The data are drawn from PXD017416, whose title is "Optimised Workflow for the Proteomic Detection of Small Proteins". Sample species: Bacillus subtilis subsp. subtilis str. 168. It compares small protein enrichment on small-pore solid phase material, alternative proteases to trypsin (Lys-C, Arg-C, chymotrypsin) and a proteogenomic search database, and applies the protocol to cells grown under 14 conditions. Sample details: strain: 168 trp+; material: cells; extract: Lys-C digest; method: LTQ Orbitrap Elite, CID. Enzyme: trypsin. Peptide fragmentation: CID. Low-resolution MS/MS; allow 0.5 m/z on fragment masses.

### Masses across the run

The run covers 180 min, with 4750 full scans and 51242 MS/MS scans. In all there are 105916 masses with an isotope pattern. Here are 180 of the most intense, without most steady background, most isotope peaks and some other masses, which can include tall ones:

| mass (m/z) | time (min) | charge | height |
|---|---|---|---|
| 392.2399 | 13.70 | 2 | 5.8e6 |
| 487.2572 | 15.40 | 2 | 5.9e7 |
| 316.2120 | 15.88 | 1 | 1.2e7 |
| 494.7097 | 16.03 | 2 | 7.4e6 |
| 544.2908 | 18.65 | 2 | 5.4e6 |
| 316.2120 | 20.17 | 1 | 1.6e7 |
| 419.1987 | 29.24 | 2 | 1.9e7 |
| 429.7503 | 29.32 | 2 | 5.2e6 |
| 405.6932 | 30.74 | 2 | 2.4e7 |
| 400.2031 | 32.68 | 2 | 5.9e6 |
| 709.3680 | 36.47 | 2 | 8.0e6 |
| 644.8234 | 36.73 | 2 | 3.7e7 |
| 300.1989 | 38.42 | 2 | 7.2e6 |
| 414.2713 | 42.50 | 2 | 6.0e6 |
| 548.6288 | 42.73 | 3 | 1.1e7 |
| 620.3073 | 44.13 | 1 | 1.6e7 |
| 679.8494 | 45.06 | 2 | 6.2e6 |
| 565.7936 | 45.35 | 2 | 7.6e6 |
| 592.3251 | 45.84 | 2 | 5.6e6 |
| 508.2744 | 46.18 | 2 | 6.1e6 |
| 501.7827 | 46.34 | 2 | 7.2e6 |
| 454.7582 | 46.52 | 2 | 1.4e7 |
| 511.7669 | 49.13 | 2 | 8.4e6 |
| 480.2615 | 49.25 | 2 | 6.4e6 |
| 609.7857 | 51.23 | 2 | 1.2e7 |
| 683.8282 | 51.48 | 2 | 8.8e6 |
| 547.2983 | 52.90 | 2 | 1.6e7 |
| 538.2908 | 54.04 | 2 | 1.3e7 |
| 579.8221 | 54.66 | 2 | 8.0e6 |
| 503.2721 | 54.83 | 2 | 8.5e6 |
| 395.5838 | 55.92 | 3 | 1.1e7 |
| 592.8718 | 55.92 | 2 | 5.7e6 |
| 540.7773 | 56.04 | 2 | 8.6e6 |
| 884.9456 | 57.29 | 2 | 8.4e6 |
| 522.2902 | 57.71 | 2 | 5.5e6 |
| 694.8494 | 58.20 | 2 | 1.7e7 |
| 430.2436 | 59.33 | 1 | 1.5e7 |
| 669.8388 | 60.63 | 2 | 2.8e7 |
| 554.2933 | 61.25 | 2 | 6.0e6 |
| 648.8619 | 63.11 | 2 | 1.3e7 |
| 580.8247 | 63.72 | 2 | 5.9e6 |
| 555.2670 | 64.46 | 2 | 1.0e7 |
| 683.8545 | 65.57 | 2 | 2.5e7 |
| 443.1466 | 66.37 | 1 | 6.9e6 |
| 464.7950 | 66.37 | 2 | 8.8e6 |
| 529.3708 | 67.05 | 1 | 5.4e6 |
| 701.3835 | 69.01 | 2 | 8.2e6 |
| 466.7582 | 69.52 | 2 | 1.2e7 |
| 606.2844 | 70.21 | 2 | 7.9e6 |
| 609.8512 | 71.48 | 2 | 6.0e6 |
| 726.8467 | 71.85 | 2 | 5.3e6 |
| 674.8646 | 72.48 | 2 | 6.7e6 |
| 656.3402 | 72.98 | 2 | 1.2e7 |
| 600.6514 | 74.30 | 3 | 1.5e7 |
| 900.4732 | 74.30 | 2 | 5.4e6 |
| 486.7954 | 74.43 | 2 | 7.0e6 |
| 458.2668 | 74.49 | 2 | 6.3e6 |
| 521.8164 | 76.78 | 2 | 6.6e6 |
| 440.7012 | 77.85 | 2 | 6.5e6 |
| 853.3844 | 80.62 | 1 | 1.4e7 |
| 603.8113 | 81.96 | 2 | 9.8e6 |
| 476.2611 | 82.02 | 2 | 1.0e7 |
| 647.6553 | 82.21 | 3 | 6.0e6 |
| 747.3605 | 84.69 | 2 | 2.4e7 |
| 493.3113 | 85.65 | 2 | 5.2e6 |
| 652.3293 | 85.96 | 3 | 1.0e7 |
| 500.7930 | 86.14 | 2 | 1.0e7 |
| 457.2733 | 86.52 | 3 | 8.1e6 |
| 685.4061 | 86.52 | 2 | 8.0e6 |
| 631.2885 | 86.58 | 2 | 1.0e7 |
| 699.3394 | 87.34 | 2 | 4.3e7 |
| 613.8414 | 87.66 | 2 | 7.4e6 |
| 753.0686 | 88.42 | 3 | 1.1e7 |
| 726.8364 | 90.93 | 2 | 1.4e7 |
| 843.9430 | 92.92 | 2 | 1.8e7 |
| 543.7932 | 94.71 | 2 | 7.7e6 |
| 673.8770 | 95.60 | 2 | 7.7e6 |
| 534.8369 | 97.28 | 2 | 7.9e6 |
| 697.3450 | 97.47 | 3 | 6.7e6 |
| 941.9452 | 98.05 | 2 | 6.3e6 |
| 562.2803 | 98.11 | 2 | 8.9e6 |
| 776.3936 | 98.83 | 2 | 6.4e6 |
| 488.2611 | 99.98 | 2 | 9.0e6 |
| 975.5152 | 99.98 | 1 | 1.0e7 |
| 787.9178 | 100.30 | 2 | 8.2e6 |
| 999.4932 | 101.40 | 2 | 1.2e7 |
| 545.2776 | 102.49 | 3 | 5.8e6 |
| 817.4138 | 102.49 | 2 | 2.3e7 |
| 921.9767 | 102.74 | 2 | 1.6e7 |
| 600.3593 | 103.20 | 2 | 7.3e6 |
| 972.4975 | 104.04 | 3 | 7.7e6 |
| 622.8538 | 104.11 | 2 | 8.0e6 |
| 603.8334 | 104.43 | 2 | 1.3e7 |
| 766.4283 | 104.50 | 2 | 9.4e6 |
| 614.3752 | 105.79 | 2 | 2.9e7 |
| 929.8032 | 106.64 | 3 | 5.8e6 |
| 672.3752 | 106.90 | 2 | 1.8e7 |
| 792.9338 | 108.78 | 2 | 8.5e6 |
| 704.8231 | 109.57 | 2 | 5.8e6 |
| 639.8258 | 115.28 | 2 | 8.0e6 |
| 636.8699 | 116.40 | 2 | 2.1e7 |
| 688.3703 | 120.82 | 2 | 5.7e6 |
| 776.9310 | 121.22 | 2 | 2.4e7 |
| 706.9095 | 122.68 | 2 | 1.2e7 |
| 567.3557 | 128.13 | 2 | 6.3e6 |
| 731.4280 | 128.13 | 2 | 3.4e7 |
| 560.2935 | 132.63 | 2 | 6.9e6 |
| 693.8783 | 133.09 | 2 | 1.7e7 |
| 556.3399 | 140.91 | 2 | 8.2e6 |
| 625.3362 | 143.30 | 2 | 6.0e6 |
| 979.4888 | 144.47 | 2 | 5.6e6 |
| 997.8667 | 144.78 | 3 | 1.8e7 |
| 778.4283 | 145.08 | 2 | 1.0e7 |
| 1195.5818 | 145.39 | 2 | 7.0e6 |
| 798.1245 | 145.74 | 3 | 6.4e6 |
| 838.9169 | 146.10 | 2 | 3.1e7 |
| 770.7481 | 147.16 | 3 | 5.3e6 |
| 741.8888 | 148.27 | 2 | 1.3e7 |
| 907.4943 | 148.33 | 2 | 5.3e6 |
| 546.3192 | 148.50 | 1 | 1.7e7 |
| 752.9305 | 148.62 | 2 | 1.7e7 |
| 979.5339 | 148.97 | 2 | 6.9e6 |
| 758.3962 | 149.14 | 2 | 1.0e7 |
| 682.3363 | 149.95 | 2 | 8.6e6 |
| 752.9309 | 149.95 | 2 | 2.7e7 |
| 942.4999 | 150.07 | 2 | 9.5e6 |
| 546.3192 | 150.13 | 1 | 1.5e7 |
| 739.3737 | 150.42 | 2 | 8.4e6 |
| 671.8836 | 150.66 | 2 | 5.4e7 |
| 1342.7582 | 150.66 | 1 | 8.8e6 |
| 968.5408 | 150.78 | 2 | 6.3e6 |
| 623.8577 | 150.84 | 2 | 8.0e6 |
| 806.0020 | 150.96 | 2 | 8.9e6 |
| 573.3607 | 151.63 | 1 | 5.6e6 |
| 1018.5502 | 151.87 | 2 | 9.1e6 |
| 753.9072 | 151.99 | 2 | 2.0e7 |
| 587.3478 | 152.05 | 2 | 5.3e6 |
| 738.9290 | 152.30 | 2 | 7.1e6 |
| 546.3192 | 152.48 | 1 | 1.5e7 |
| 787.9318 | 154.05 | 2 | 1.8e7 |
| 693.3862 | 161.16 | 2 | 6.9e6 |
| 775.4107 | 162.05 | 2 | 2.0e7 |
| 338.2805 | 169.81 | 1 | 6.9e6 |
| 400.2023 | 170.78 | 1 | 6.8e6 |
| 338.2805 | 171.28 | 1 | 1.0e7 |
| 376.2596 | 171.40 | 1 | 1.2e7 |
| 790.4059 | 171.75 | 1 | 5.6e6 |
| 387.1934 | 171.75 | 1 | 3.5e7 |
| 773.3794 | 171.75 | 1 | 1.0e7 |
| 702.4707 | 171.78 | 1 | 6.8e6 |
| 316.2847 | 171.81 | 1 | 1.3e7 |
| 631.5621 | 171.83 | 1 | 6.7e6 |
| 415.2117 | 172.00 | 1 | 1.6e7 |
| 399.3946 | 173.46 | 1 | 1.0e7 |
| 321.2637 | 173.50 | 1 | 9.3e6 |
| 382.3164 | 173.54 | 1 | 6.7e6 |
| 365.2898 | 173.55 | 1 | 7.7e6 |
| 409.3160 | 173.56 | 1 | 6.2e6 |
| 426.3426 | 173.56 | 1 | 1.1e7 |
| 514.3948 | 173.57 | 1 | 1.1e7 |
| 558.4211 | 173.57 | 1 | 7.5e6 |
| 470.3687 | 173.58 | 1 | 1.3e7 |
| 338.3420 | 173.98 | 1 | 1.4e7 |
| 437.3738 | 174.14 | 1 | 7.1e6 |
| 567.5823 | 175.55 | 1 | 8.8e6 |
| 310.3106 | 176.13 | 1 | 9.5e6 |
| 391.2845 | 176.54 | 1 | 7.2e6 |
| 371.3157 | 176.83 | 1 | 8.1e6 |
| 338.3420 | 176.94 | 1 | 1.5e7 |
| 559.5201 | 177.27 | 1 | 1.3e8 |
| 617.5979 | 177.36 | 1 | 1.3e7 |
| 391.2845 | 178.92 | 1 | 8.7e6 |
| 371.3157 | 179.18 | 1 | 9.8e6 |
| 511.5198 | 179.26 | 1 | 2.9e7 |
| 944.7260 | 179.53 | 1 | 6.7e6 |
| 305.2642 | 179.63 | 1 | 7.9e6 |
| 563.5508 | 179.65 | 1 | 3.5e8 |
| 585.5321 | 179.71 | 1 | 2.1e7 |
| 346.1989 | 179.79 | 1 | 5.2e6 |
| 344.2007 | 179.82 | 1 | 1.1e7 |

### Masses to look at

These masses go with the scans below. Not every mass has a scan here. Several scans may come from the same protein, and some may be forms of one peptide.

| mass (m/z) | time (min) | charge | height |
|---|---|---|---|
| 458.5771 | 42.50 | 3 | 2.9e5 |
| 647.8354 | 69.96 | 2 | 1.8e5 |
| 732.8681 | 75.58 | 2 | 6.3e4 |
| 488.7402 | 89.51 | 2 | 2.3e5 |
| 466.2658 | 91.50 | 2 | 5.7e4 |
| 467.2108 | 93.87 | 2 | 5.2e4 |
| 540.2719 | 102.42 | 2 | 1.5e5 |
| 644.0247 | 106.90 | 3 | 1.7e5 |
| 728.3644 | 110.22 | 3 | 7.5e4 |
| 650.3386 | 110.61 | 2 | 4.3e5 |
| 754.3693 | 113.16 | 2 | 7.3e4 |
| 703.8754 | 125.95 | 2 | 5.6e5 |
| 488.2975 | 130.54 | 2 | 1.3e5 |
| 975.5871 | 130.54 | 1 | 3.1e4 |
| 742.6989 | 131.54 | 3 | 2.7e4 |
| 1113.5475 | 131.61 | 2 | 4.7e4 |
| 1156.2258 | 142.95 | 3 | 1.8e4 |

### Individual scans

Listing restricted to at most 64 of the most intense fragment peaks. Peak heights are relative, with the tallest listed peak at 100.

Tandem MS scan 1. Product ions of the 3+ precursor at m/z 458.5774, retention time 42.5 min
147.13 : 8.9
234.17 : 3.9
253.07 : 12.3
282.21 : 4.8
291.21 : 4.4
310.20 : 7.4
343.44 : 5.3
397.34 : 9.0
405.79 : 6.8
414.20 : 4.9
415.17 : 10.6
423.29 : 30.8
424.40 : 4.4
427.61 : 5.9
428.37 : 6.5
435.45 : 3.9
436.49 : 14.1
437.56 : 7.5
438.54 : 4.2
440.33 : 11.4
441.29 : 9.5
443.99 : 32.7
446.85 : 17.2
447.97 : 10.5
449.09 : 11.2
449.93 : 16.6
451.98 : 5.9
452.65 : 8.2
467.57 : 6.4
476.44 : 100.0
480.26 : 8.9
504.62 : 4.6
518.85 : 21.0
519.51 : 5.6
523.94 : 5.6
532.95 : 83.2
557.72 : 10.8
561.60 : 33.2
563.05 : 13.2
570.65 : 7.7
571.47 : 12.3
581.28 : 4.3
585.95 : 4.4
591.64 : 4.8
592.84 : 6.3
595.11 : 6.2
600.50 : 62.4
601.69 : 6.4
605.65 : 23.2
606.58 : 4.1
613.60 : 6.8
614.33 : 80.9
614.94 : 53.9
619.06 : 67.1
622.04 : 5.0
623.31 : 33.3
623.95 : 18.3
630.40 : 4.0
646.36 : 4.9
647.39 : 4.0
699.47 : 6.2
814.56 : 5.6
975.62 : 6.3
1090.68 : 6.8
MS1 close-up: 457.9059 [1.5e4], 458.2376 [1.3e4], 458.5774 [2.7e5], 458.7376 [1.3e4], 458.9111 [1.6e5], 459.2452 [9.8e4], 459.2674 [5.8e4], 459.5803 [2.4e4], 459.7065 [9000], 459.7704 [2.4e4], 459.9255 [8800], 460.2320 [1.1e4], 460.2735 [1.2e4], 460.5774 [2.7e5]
Fragment annotation: 476.44 is b8^2 | 532.95 is b9^2 | 614.33 is b10^2 | 619.06 is y10^2 | 561.60 is y9^2 | 423.29 is y3 | 605.65 is b10-H2O^2 or b10-NH3^2 | 253.07 is b2 | 397.34 is y6^2 | 147.13 is y1 | 480.26 is b4 | 452.65 is precursor-H2O^3 | 310.20 is y2 | 424.40 is y3 isotope | 291.21 is b5^2 | 581.28 is b5
Possible peptides: {"HDNITVRDLYK": "99%"}
Protein: General stress protein 14 (ywrO, P80871)

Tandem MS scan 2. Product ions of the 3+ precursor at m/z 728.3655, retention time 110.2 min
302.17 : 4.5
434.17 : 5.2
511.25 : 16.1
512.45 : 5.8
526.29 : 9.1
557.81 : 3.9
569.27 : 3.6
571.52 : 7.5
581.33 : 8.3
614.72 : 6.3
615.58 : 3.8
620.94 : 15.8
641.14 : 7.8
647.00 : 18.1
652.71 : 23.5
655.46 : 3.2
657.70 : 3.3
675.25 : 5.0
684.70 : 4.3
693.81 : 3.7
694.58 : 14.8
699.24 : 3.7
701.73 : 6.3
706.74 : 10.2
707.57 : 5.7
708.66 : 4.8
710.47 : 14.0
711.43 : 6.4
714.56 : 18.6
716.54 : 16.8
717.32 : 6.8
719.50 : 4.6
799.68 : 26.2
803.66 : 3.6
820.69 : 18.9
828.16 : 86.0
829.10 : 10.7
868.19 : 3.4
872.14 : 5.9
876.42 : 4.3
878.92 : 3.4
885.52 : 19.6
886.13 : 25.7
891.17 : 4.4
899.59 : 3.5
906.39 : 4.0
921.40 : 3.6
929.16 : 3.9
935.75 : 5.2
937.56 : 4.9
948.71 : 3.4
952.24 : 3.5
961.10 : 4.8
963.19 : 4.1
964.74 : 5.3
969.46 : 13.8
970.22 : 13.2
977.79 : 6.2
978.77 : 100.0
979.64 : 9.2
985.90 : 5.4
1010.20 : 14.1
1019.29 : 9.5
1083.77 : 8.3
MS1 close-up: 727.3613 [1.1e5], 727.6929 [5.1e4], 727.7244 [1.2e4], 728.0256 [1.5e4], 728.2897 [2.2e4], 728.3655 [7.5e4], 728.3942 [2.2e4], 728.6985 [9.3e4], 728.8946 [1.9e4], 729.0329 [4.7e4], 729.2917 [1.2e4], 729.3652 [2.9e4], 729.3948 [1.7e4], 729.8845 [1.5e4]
Fragment annotation: 978.77 is y17^2 | 828.16 is y15^2 | 799.68 is y14^2 | 652.71 is y17^3 | 885.52 is y16^2 | 511.25 is b4-H2O | 620.94 is y11^2 | 694.58 is y12^2 | 1010.20 is b18-H2O^2 | 969.46 is y17-H2O^2 | 1019.29 is b18^2 or y18-H2O^2 | 526.29 is y4 | 641.14 is y5 | 512.45 is b4-H2O isotope | 569.27 is b5-NH3
Possible peptides: {"QVWDGPLFVRVSASDYTDK": "99%"}
Protein: NADPH dehydrogenase (namA, P54550)

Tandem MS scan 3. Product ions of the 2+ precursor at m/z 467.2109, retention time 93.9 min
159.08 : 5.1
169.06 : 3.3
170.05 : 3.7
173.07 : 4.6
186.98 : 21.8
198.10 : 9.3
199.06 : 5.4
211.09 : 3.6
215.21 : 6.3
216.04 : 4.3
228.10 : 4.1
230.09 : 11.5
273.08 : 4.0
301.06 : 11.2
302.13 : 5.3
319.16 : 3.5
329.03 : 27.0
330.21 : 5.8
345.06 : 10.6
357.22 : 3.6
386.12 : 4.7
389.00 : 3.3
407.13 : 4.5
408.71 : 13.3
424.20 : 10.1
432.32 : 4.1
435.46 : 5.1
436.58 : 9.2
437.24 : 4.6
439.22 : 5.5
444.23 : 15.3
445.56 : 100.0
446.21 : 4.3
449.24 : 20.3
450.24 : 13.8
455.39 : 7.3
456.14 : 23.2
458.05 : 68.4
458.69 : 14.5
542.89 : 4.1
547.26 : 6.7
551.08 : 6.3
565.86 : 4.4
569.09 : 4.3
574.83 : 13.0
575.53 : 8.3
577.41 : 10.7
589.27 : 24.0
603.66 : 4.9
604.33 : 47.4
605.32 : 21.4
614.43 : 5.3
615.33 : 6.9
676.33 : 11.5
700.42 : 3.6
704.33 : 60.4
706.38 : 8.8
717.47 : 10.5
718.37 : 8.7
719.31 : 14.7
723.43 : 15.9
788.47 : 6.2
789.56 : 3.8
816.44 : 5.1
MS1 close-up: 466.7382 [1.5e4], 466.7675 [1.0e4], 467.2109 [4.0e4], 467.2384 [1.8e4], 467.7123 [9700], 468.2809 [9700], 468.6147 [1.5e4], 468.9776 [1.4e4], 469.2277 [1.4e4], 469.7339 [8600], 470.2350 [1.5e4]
Fragment annotation: 704.33 is y6 | 604.33 is b4 | 589.27 is y5 | 605.32 is b4 isotope | 719.31 is b5 | 408.71 is b6^2 | 230.09 is b1 | 345.06 is b2 | 198.10 is y2-NH3 | 215.21 is y2 | 330.21 is y3 | 159.08 is immonium W | 816.44 is b6
Possible peptides: {"[Carbamyl]-WDMKDPV": "90%"}
Protein: Uncharacterized protein YslB (yslB, P42955)

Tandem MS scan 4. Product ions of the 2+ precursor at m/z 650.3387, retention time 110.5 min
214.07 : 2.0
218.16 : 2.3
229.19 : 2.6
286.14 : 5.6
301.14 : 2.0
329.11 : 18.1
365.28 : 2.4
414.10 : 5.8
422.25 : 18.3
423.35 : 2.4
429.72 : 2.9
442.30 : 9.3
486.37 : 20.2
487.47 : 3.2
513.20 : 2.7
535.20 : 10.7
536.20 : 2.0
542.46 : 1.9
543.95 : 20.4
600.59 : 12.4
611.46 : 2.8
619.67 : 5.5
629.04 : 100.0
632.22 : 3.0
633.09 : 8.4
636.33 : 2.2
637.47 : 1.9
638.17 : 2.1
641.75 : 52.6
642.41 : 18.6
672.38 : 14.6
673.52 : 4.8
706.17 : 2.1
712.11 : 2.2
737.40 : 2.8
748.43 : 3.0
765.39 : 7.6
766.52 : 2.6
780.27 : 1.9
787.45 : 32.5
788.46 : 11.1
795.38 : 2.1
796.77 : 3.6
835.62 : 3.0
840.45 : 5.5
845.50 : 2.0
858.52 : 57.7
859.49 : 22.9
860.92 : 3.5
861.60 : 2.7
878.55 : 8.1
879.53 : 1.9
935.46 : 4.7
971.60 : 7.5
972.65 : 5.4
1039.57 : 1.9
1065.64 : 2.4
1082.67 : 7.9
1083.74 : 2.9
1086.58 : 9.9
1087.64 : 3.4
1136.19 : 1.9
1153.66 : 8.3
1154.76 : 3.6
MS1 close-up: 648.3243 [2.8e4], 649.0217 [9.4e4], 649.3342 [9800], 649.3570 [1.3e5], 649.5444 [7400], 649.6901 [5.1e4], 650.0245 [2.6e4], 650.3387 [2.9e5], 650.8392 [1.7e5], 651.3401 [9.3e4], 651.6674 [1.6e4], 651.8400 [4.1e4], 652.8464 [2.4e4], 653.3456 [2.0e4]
Fragment annotation: 858.52 is y8 | 641.75 is precursor-H2O^2 | 787.45 is y7 | 859.49 is y8 isotope | 543.95 is y10^2 | 486.37 is y9^2 | 422.25 is y4 | 329.11 is b3 | 672.38 is y6 | 600.59 is y11^2 | 788.46 is y7 isotope | 1086.58 is y10 | 442.30 is b4 | 1153.66 is b11 | 878.55 is b8 | 1082.67 is b10 | 765.39 is b7 | 971.60 is y9 | 840.45 is y8-H2O | 972.65 is y9 isotope | 673.52 is y6 isotope | 935.46 is b9 | 1154.76 is b11 isotope | 1087.64 is y10 isotope | 1083.74 is b10 isotope | 429.72 is y8^2 | 737.40 is a7 | 513.20 is b5 | 766.52 is b7 isotope | 423.35 is y4 isotope | 365.28 is y3 | 218.16 is y2 | 301.14 is a3 | 214.07 is b2 | 879.53 is b8 isotope
Possible peptides: {"[Carbamyl]-GLDIADHIGFAK": "85%", "another sequence or form": "15%"}
Protein: NADPH dehydrogenase (namA, P54550)

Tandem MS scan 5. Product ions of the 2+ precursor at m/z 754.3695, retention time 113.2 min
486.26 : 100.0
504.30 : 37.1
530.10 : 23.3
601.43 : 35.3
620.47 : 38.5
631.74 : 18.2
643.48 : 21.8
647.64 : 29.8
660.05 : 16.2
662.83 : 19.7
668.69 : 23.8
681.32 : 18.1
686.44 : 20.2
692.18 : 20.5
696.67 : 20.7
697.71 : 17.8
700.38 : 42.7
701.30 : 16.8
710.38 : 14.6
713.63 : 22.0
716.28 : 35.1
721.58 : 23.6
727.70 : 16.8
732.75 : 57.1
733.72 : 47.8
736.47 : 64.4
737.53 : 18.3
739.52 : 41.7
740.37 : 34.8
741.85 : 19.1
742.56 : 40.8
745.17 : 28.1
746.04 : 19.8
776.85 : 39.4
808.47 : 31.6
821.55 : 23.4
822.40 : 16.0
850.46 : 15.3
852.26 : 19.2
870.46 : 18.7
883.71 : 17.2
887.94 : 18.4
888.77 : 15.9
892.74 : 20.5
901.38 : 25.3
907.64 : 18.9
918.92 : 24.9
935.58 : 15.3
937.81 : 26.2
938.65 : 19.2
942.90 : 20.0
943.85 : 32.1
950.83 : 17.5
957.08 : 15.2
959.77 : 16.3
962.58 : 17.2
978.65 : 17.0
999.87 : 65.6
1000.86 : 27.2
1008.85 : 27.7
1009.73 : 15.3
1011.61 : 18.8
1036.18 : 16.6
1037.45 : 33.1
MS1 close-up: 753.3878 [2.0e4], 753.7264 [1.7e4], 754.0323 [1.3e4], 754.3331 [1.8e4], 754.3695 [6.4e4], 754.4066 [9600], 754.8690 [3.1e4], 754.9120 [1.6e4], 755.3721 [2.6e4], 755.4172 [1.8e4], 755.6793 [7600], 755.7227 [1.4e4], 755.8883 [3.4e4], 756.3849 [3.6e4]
Fragment annotation: 700.38 is b6 | 620.47 is y6 | 601.43 is b5 | 808.47 is y8 | 721.58 is y7 | 907.64 is y9 | 870.46 is b8-H2O | 978.65 is y10 | 701.30 is b6 isotope
Possible peptides: {"[Carbamyl]-ELMLAVSTGSEAEK": "40%", "another sequence or form": "60%"}
Protein: General stress protein 14 (ywrO, P80871), if the peptide is right

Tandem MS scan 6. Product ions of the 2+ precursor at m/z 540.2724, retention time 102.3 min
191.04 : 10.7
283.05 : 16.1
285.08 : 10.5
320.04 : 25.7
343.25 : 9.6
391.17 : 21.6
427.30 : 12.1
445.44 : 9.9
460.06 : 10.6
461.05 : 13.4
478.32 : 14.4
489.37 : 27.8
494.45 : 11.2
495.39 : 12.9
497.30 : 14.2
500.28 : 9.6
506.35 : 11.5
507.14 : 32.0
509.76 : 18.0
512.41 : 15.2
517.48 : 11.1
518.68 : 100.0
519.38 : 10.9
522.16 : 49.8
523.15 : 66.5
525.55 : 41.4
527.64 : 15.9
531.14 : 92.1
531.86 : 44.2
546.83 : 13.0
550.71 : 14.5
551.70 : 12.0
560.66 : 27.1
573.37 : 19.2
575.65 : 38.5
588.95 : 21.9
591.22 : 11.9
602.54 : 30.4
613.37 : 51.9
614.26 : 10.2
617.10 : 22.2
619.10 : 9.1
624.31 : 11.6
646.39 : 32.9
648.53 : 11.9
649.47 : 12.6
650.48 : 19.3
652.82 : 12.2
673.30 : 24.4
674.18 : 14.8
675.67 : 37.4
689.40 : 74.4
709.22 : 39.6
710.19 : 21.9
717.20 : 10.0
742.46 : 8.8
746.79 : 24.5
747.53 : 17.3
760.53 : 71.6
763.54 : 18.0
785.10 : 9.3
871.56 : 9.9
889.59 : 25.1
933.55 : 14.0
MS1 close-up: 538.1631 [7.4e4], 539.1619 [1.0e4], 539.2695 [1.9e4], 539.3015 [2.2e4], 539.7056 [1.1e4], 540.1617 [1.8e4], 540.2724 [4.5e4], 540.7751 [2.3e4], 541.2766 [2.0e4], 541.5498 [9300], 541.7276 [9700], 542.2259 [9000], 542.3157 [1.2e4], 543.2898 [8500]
Fragment annotation: 531.14 is precursor-H2O^2 | 689.40 is y6 | 760.53 is y7 | 602.54 is y5 | 489.37 is y4 | 320.04 is b2 | 889.59 is y8 | 391.17 is b3 | 573.37 is b5-H2O | 478.32 is b4 | 933.55 is b8 | 591.22 is b5 | 191.04 is b1 | 445.44 is y8^2 | 871.56 is y8-H2O | 742.46 is y7-H2O
Possible peptides: {"[Carbamyl]-FEASIDNLK": "85%", "another sequence or form": "15%"}
Protein: Uncharacterized protein YslB (yslB, P42955)

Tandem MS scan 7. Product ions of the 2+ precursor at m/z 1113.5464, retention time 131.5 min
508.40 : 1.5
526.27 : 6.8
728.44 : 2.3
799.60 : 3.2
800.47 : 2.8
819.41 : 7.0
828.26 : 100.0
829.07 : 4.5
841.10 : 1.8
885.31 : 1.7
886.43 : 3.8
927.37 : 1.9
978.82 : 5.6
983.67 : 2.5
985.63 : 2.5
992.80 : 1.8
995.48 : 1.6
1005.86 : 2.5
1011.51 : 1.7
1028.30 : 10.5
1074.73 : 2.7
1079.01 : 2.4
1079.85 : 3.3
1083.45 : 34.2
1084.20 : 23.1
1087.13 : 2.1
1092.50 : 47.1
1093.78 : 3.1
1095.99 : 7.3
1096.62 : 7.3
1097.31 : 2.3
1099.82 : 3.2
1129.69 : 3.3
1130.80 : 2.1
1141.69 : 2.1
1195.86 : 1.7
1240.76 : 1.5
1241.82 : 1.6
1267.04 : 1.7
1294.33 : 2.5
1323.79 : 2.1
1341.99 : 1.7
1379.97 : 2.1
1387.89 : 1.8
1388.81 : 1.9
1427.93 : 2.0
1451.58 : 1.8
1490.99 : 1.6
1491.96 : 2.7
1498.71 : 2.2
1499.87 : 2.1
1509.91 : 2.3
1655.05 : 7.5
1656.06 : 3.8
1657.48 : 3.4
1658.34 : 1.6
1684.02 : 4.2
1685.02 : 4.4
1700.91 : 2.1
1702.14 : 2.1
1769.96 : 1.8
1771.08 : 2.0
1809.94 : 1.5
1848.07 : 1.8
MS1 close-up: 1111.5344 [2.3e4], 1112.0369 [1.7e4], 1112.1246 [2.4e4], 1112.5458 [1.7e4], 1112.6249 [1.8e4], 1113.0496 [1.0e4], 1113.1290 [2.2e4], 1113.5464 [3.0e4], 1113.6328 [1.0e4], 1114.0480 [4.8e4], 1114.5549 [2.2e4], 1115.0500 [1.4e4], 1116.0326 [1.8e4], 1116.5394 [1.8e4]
Against scan 2, the neutral mass is about 43.00 Da heavier. Recurring here: that scan's y4, y15^2 and y17^2.
Fragment annotation: 828.26 is y15^2 | 1028.30 is y18^2 | 1655.05 is y15 | 526.27 is y4 | 978.82 is y17^2 | 1685.02 is b15-NH3 isotope | 1684.02 is b15-NH3 | 886.43 is y8 | 1656.06 is y15 isotope | 985.63 is y9 | 728.44 is y6 | 1498.71 is b13 | 1499.87 is b13 isotope | 1323.79 is b11-NH3 | 1700.91 is b15 | 1141.69 is y10 | 1427.93 is b12 | 1241.82 is b10
Possible peptides: {"[Carbamyl]-QVWDGPLFVRVSASDYTDK": "85%", "another sequence or form": "15%"}
Protein: NADPH dehydrogenase (namA, P54550)

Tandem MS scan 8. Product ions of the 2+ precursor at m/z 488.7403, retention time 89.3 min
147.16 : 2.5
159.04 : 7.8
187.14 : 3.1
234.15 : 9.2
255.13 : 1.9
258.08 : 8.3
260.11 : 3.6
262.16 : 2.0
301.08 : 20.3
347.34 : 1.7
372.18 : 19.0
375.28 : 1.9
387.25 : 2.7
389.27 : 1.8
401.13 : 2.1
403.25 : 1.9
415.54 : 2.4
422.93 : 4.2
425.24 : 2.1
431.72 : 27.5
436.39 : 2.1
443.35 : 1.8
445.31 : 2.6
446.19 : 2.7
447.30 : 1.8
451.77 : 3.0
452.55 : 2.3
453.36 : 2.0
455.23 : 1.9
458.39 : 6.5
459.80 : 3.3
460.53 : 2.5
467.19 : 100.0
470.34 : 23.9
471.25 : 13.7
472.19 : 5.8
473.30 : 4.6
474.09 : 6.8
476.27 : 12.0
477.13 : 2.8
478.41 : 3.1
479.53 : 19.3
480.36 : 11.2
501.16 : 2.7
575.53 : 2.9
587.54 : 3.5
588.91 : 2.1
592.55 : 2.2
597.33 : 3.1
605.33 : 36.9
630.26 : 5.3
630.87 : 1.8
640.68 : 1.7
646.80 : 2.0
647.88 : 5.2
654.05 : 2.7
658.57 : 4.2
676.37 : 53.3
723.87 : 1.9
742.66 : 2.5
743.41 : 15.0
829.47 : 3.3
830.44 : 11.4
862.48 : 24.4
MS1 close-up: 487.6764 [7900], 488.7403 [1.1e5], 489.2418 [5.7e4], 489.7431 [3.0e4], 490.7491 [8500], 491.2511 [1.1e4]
Fragment annotation: 676.37 is y6 | 605.33 is y5 | 431.72 is y7^2 | 862.48 is y7 | 301.08 is b2 | 479.53 is precursor-H2O^2 | 372.18 is b3 | 743.41 is b6 | 476.27 is y4 | 830.44 is b7 | 234.15 is y2 | 159.04 is immonium W | 630.26 is b5 | 477.13 is y4 isotope | 501.16 is b4 | 147.16 is y1
Possible peptides: {"[Carbamyl]-AWAEELSK": "90%"}
Protein: General stress protein 14 (ywrO, P80871)

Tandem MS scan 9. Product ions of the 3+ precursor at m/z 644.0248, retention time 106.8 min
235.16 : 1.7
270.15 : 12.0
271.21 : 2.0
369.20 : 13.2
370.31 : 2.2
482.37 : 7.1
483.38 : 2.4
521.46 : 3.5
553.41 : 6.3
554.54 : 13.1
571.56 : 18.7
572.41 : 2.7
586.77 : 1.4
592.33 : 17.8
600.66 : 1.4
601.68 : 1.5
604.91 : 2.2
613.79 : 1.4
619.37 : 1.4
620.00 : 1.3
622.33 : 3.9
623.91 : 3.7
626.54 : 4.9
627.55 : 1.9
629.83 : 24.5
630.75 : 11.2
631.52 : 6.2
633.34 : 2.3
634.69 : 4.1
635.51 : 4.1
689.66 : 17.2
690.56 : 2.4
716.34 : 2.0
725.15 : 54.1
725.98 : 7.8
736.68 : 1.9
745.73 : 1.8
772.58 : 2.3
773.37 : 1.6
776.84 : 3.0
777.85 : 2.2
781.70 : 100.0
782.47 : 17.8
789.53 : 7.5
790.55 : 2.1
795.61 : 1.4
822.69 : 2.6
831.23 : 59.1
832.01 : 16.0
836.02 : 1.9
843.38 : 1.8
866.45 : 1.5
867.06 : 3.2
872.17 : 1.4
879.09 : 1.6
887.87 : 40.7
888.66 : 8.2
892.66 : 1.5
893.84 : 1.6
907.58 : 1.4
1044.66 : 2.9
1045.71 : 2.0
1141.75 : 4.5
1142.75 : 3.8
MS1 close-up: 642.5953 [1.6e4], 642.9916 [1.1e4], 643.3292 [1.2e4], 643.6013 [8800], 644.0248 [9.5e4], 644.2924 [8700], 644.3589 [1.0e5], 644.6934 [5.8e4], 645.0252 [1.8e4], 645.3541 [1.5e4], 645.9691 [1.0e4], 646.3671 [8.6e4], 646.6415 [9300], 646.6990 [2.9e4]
Fragment annotation: 781.70 is y14^2 | 831.23 is y15^2 | 725.15 is y13^2 | 887.87 is y16^2 | 571.56 is y10^2 | 592.33 is y16^3 | 689.66 is y12^2 | 369.20 is b3 | 554.54 is y15^3 | 270.15 is b2 | 789.53 is b7 | 482.37 is b4 | 553.41 is b5 | 1044.66 is y9 | 483.38 is b4 isotope | 633.34 is b11-H2O^2 | 370.31 is b3 isotope | 790.55 is b7 isotope | 1045.71 is y9 isotope
Possible peptides: {"[Carbamyl]-ILVLAVHPHMETSVVNK": "85%", "another sequence or form": "15%"}
Protein: General stress protein 14 (ywrO, P80871)

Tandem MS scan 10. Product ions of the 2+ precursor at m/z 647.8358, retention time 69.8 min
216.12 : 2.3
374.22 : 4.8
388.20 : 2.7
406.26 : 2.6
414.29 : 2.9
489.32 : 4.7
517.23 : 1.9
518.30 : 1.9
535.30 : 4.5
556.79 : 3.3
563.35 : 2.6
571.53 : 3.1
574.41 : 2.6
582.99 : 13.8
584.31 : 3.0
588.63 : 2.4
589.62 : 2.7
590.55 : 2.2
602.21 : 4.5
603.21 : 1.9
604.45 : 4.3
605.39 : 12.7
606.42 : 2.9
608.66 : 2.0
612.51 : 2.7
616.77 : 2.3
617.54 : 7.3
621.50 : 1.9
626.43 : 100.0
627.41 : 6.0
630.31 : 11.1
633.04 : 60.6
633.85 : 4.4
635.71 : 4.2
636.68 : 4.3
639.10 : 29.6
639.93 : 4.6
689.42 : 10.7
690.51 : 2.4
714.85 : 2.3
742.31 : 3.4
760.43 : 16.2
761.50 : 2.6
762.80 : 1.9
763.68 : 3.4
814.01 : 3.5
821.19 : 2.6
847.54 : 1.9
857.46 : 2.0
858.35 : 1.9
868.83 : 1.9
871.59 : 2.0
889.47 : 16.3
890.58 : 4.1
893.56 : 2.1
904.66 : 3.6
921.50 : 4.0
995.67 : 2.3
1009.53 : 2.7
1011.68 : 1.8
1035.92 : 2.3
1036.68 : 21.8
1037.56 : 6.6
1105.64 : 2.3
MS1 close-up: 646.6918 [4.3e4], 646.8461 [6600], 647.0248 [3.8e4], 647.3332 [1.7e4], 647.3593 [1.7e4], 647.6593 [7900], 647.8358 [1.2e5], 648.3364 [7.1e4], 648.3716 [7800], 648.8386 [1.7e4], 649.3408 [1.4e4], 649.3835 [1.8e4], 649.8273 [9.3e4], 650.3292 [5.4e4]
Relative to scan 6, this peptide measures about 215.13 Da heavier. Shared peaks include that scan's y4, y6, y7 and y8. Moved by the same mass: scan 6's b1 to 406.26 (b3 here), b2 to 535.30 (b4 here).
Fragment annotation: 639.10 is precursor-H2O^2 | 1036.68 is y9 | 889.47 is y8 | 760.43 is y7 | 582.99 is y10^2 | 689.42 is y6 | 1037.56 is y9 isotope | 374.22 is y3 | 489.32 is y4 | 535.30 is b4 | 890.58 is y8 isotope | 921.50 is b8 | 584.31 is y5-H2O | 388.20 is b3-H2O | 406.26 is b3 | 761.50 is y7 isotope | 690.51 is y6 isotope | 518.30 is b4-NH3 | 517.23 is b4-H2O
Possible peptides: {"[Carbamyl]-SKFEASIDNLK": "70%", "SK[Carbamyl]FEASIDNLK": "15%", "another sequence or form": "15%"}
Protein: Uncharacterized protein YslB (yslB, P42955)

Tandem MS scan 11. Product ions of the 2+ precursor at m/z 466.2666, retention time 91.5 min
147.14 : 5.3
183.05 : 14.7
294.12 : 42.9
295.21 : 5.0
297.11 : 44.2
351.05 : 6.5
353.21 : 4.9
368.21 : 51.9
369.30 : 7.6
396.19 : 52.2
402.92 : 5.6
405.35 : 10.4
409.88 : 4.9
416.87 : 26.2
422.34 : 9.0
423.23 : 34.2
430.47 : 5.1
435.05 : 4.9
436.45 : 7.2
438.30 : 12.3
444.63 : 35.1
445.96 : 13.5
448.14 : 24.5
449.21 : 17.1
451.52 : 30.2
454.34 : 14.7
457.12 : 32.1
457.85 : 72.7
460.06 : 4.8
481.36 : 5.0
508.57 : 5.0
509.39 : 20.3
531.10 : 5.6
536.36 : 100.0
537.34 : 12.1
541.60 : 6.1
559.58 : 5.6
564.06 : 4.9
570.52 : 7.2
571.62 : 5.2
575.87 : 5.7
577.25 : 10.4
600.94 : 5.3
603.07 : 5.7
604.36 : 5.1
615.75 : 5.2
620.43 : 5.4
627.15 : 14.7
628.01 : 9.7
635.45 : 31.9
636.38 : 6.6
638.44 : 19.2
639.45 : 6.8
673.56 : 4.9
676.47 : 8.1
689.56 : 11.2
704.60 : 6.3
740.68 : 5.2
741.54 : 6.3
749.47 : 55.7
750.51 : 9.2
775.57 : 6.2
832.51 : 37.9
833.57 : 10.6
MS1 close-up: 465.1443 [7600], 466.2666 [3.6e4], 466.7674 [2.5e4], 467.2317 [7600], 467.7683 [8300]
Fragment annotation: no assignments
Possible peptides: no confident match

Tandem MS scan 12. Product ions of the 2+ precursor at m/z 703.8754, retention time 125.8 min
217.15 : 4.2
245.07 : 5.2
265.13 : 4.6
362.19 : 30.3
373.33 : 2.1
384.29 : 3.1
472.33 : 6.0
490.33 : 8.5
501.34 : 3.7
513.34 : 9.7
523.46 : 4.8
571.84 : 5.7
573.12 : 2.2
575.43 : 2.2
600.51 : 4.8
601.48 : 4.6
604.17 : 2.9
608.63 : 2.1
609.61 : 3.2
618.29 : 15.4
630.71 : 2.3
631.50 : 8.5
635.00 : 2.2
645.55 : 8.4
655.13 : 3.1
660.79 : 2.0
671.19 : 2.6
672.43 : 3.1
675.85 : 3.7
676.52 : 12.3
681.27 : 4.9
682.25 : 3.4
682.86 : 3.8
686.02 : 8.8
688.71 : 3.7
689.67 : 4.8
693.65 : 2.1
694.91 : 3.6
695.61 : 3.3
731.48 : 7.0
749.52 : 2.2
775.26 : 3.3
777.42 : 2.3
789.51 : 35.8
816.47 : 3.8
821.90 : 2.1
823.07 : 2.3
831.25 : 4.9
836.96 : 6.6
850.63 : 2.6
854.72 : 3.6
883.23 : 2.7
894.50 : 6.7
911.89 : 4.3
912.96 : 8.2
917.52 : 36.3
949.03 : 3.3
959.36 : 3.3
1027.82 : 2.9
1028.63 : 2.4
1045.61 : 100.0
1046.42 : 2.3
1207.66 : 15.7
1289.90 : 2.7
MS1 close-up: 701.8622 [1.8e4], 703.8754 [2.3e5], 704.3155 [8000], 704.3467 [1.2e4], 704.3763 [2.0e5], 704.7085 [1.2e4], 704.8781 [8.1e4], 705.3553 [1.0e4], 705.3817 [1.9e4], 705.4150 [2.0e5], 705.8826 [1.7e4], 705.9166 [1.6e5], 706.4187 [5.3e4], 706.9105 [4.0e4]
Fragment annotation: 1045.61 is b8 | 917.52 is b7 | 789.51 is b6 | 362.19 is y3 | 1207.66 is y10 | 618.29 is y5 | 676.52 is b5 | 513.34 is b4 | 490.33 is y4 | 645.55 is b10^2 | 731.48 is y6 | 894.50 is y7 | 472.33 is y4-H2O | 265.13 is y2 | 694.91 is precursor-H2O^2 | 384.29 is b3 | 1046.42 is b8 isotope
Possible peptides: {"[Carbamyl]-RLAEYIQQPFV": "80%", "another sequence or form": "20%"}
Protein: General stress protein 14 (ywrO, P80871), if the peptide is right

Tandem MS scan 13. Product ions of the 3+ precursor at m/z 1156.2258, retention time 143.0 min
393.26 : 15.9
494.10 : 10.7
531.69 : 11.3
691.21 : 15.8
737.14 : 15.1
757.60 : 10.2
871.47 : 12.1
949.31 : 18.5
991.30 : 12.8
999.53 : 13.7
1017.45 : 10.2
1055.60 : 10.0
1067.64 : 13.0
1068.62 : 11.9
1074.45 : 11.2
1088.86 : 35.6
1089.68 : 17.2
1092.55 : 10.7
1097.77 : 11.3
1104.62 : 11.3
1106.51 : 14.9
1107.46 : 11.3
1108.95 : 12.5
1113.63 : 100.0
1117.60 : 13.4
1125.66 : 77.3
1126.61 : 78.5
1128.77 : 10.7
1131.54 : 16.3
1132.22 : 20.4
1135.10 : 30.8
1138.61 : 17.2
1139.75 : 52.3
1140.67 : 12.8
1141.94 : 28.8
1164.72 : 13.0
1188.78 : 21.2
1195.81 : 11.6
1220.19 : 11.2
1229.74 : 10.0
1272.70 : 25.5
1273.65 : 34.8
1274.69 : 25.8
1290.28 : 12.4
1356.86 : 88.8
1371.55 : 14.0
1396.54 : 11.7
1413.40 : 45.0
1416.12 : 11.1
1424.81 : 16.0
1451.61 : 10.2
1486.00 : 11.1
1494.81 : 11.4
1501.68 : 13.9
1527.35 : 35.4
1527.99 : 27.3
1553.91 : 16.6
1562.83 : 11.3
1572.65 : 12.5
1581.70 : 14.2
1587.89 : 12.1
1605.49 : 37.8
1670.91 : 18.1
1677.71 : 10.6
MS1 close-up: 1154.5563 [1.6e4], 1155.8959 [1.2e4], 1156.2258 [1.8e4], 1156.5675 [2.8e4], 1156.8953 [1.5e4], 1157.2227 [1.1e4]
Fragment annotation: 1113.63 is y31^3 | 1356.86 is y25^2 | 1125.66 is y10 | 1413.40 is y26^2 | 1605.49 is y30^2 | 1527.35 is y28^2 | 1272.70 is y11 | 1132.22 is y21^2 | 1581.70 is y14-H2O | 1371.55 is y12 | 1117.60 is b10 | 991.30 is b19^2 | 1290.28 is y24-H2O^2 | 1220.19 is b23^2 | 494.10 is y4
Possible peptides: {"EQGVDLIDC[Carbamidomethyl]SSGALVHADIN[Deamidated]VFPGYQVSFAEK": "30%", "another sequence or form": "70%"}
Protein: NADPH dehydrogenase (namA, P54550), if the peptide is right

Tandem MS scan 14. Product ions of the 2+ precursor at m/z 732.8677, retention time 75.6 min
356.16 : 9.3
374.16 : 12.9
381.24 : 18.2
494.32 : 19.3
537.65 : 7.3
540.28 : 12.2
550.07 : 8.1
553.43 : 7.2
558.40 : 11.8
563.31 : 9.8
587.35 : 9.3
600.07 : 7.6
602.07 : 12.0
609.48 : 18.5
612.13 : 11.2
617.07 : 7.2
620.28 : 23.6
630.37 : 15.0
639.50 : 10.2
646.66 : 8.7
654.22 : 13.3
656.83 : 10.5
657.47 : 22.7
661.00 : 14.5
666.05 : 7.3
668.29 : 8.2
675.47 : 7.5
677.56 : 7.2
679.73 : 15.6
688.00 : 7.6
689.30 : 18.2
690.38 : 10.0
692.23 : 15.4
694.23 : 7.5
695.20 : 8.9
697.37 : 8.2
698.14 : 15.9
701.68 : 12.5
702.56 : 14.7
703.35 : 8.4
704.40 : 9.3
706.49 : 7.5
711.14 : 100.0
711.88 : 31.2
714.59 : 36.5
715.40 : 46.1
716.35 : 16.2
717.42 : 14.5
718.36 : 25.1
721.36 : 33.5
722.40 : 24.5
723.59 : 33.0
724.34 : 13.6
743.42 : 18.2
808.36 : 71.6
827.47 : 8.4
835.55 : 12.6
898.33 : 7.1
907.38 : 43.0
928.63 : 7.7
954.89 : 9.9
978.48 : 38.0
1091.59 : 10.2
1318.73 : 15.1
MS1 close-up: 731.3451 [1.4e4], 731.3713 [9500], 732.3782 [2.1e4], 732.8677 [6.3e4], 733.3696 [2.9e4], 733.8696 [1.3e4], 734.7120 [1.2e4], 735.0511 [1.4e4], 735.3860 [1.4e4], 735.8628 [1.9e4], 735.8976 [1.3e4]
Fragment annotation: 808.36 is y8 | 907.38 is y9 | 978.48 is y10 | 721.36 is y7 | 723.59 is precursor-H2O^2 | 620.28 is y6 | 657.47 is b6 | 1318.73 is b13 or y13-NH3 | 374.16 is b3 | 540.28 is b5-H2O | 558.40 is b5 | 1091.59 is y11 | 563.31 is y5 | 356.16 is b3-H2O | 827.47 is b8-H2O | 668.29 is y13^2
Possible peptides: {"ELMLAVSTGSEAEK": "99%"}
Protein: General stress protein 14 (ywrO, P80871)

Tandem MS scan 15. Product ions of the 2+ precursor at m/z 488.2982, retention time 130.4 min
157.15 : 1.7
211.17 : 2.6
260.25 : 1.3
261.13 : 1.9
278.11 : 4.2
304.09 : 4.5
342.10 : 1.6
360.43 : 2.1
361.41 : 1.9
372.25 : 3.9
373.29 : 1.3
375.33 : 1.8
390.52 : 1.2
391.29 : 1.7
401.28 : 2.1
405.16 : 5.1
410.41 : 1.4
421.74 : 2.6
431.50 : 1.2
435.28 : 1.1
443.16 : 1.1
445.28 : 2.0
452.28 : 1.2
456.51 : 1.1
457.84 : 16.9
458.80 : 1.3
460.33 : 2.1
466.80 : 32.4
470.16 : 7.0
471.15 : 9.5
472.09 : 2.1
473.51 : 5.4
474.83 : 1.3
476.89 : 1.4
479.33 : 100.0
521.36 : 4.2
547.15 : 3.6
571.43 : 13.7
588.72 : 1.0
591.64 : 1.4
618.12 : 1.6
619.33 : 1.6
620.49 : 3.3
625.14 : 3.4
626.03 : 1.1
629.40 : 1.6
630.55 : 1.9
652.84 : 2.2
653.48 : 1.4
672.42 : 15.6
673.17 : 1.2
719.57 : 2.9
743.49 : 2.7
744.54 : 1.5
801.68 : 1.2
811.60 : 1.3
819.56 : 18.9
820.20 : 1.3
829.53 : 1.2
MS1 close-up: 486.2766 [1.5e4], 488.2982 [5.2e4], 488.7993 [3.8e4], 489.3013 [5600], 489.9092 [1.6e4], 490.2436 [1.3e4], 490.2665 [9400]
Fragment annotation: 479.33 is precursor-H2O^2 | 819.56 is y7 | 672.42 is y6 | 571.43 is y5 | 405.16 is b3 | 304.09 is b2
Possible peptides: {"[Carbamyl]-LFTPITIK": "85%", "another sequence or form": "15%"}
Protein: NADPH dehydrogenase (namA, P54550)

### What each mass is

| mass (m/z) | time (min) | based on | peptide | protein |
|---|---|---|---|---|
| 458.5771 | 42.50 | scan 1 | HDNITVRDLYK | ywrO |
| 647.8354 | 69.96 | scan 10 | [Carbamyl]-SKFEASIDNLK (site uncertain) | yslB |
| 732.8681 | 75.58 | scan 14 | ELMLAVSTGSEAEK | ywrO |
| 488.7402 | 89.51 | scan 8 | [Carbamyl]-AWAEELSK | ywrO |
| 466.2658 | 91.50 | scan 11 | unknown | - |
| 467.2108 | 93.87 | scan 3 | [Carbamyl]-WDMKDPV | yslB |
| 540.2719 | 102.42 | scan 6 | [Carbamyl]-FEASIDNLK | yslB |
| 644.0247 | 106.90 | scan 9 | [Carbamyl]-ILVLAVHPHMETSVVNK | ywrO |
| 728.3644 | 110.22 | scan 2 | QVWDGPLFVRVSASDYTDK | namA |
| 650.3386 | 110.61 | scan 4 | [Carbamyl]-GLDIADHIGFAK | namA |
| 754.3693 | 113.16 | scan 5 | [Carbamyl]-ELMLAVSTGSEAEK (only a guess) | ywrO, if the peptide is right |
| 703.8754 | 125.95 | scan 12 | [Carbamyl]-RLAEYIQQPFV (uncertain) | ywrO, if the peptide is right |
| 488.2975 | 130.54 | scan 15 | [Carbamyl]-LFTPITIK | namA |
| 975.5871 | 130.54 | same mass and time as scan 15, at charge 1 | [Carbamyl]-LFTPITIK | namA |
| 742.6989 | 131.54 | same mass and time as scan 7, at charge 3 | [Carbamyl]-QVWDGPLFVRVSASDYTDK | namA |
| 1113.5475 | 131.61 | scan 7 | [Carbamyl]-QVWDGPLFVRVSASDYTDK | namA |
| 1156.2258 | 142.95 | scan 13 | EQGVDLIDC[Carbamidomethyl]SSGALVHADIN[Deamidated]VFPGYQVSFAEK (only a guess) | namA, if the peptide is right |

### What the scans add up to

- Scans 1, 8, 9 and 14: 4 peptides of General stress protein 14 (ywrO, P80871). These scans cover residues 3-38 and 100-113 of its 175 residues. Scans 5 and 12 may belong here too.
- Scans 2, 4, 7 and 15: 3 peptides of NADPH dehydrogenase (namA, P54550). These scans cover residues 5-12 and 206-236 of its 338 residues. Scan 13 may belong here too.
- Scans 3, 6 and 10: 3 peptides of Uncharacterized protein YslB (yslB, P42955). These scans cover residues 3-13 and 142-148 of its 148 residues.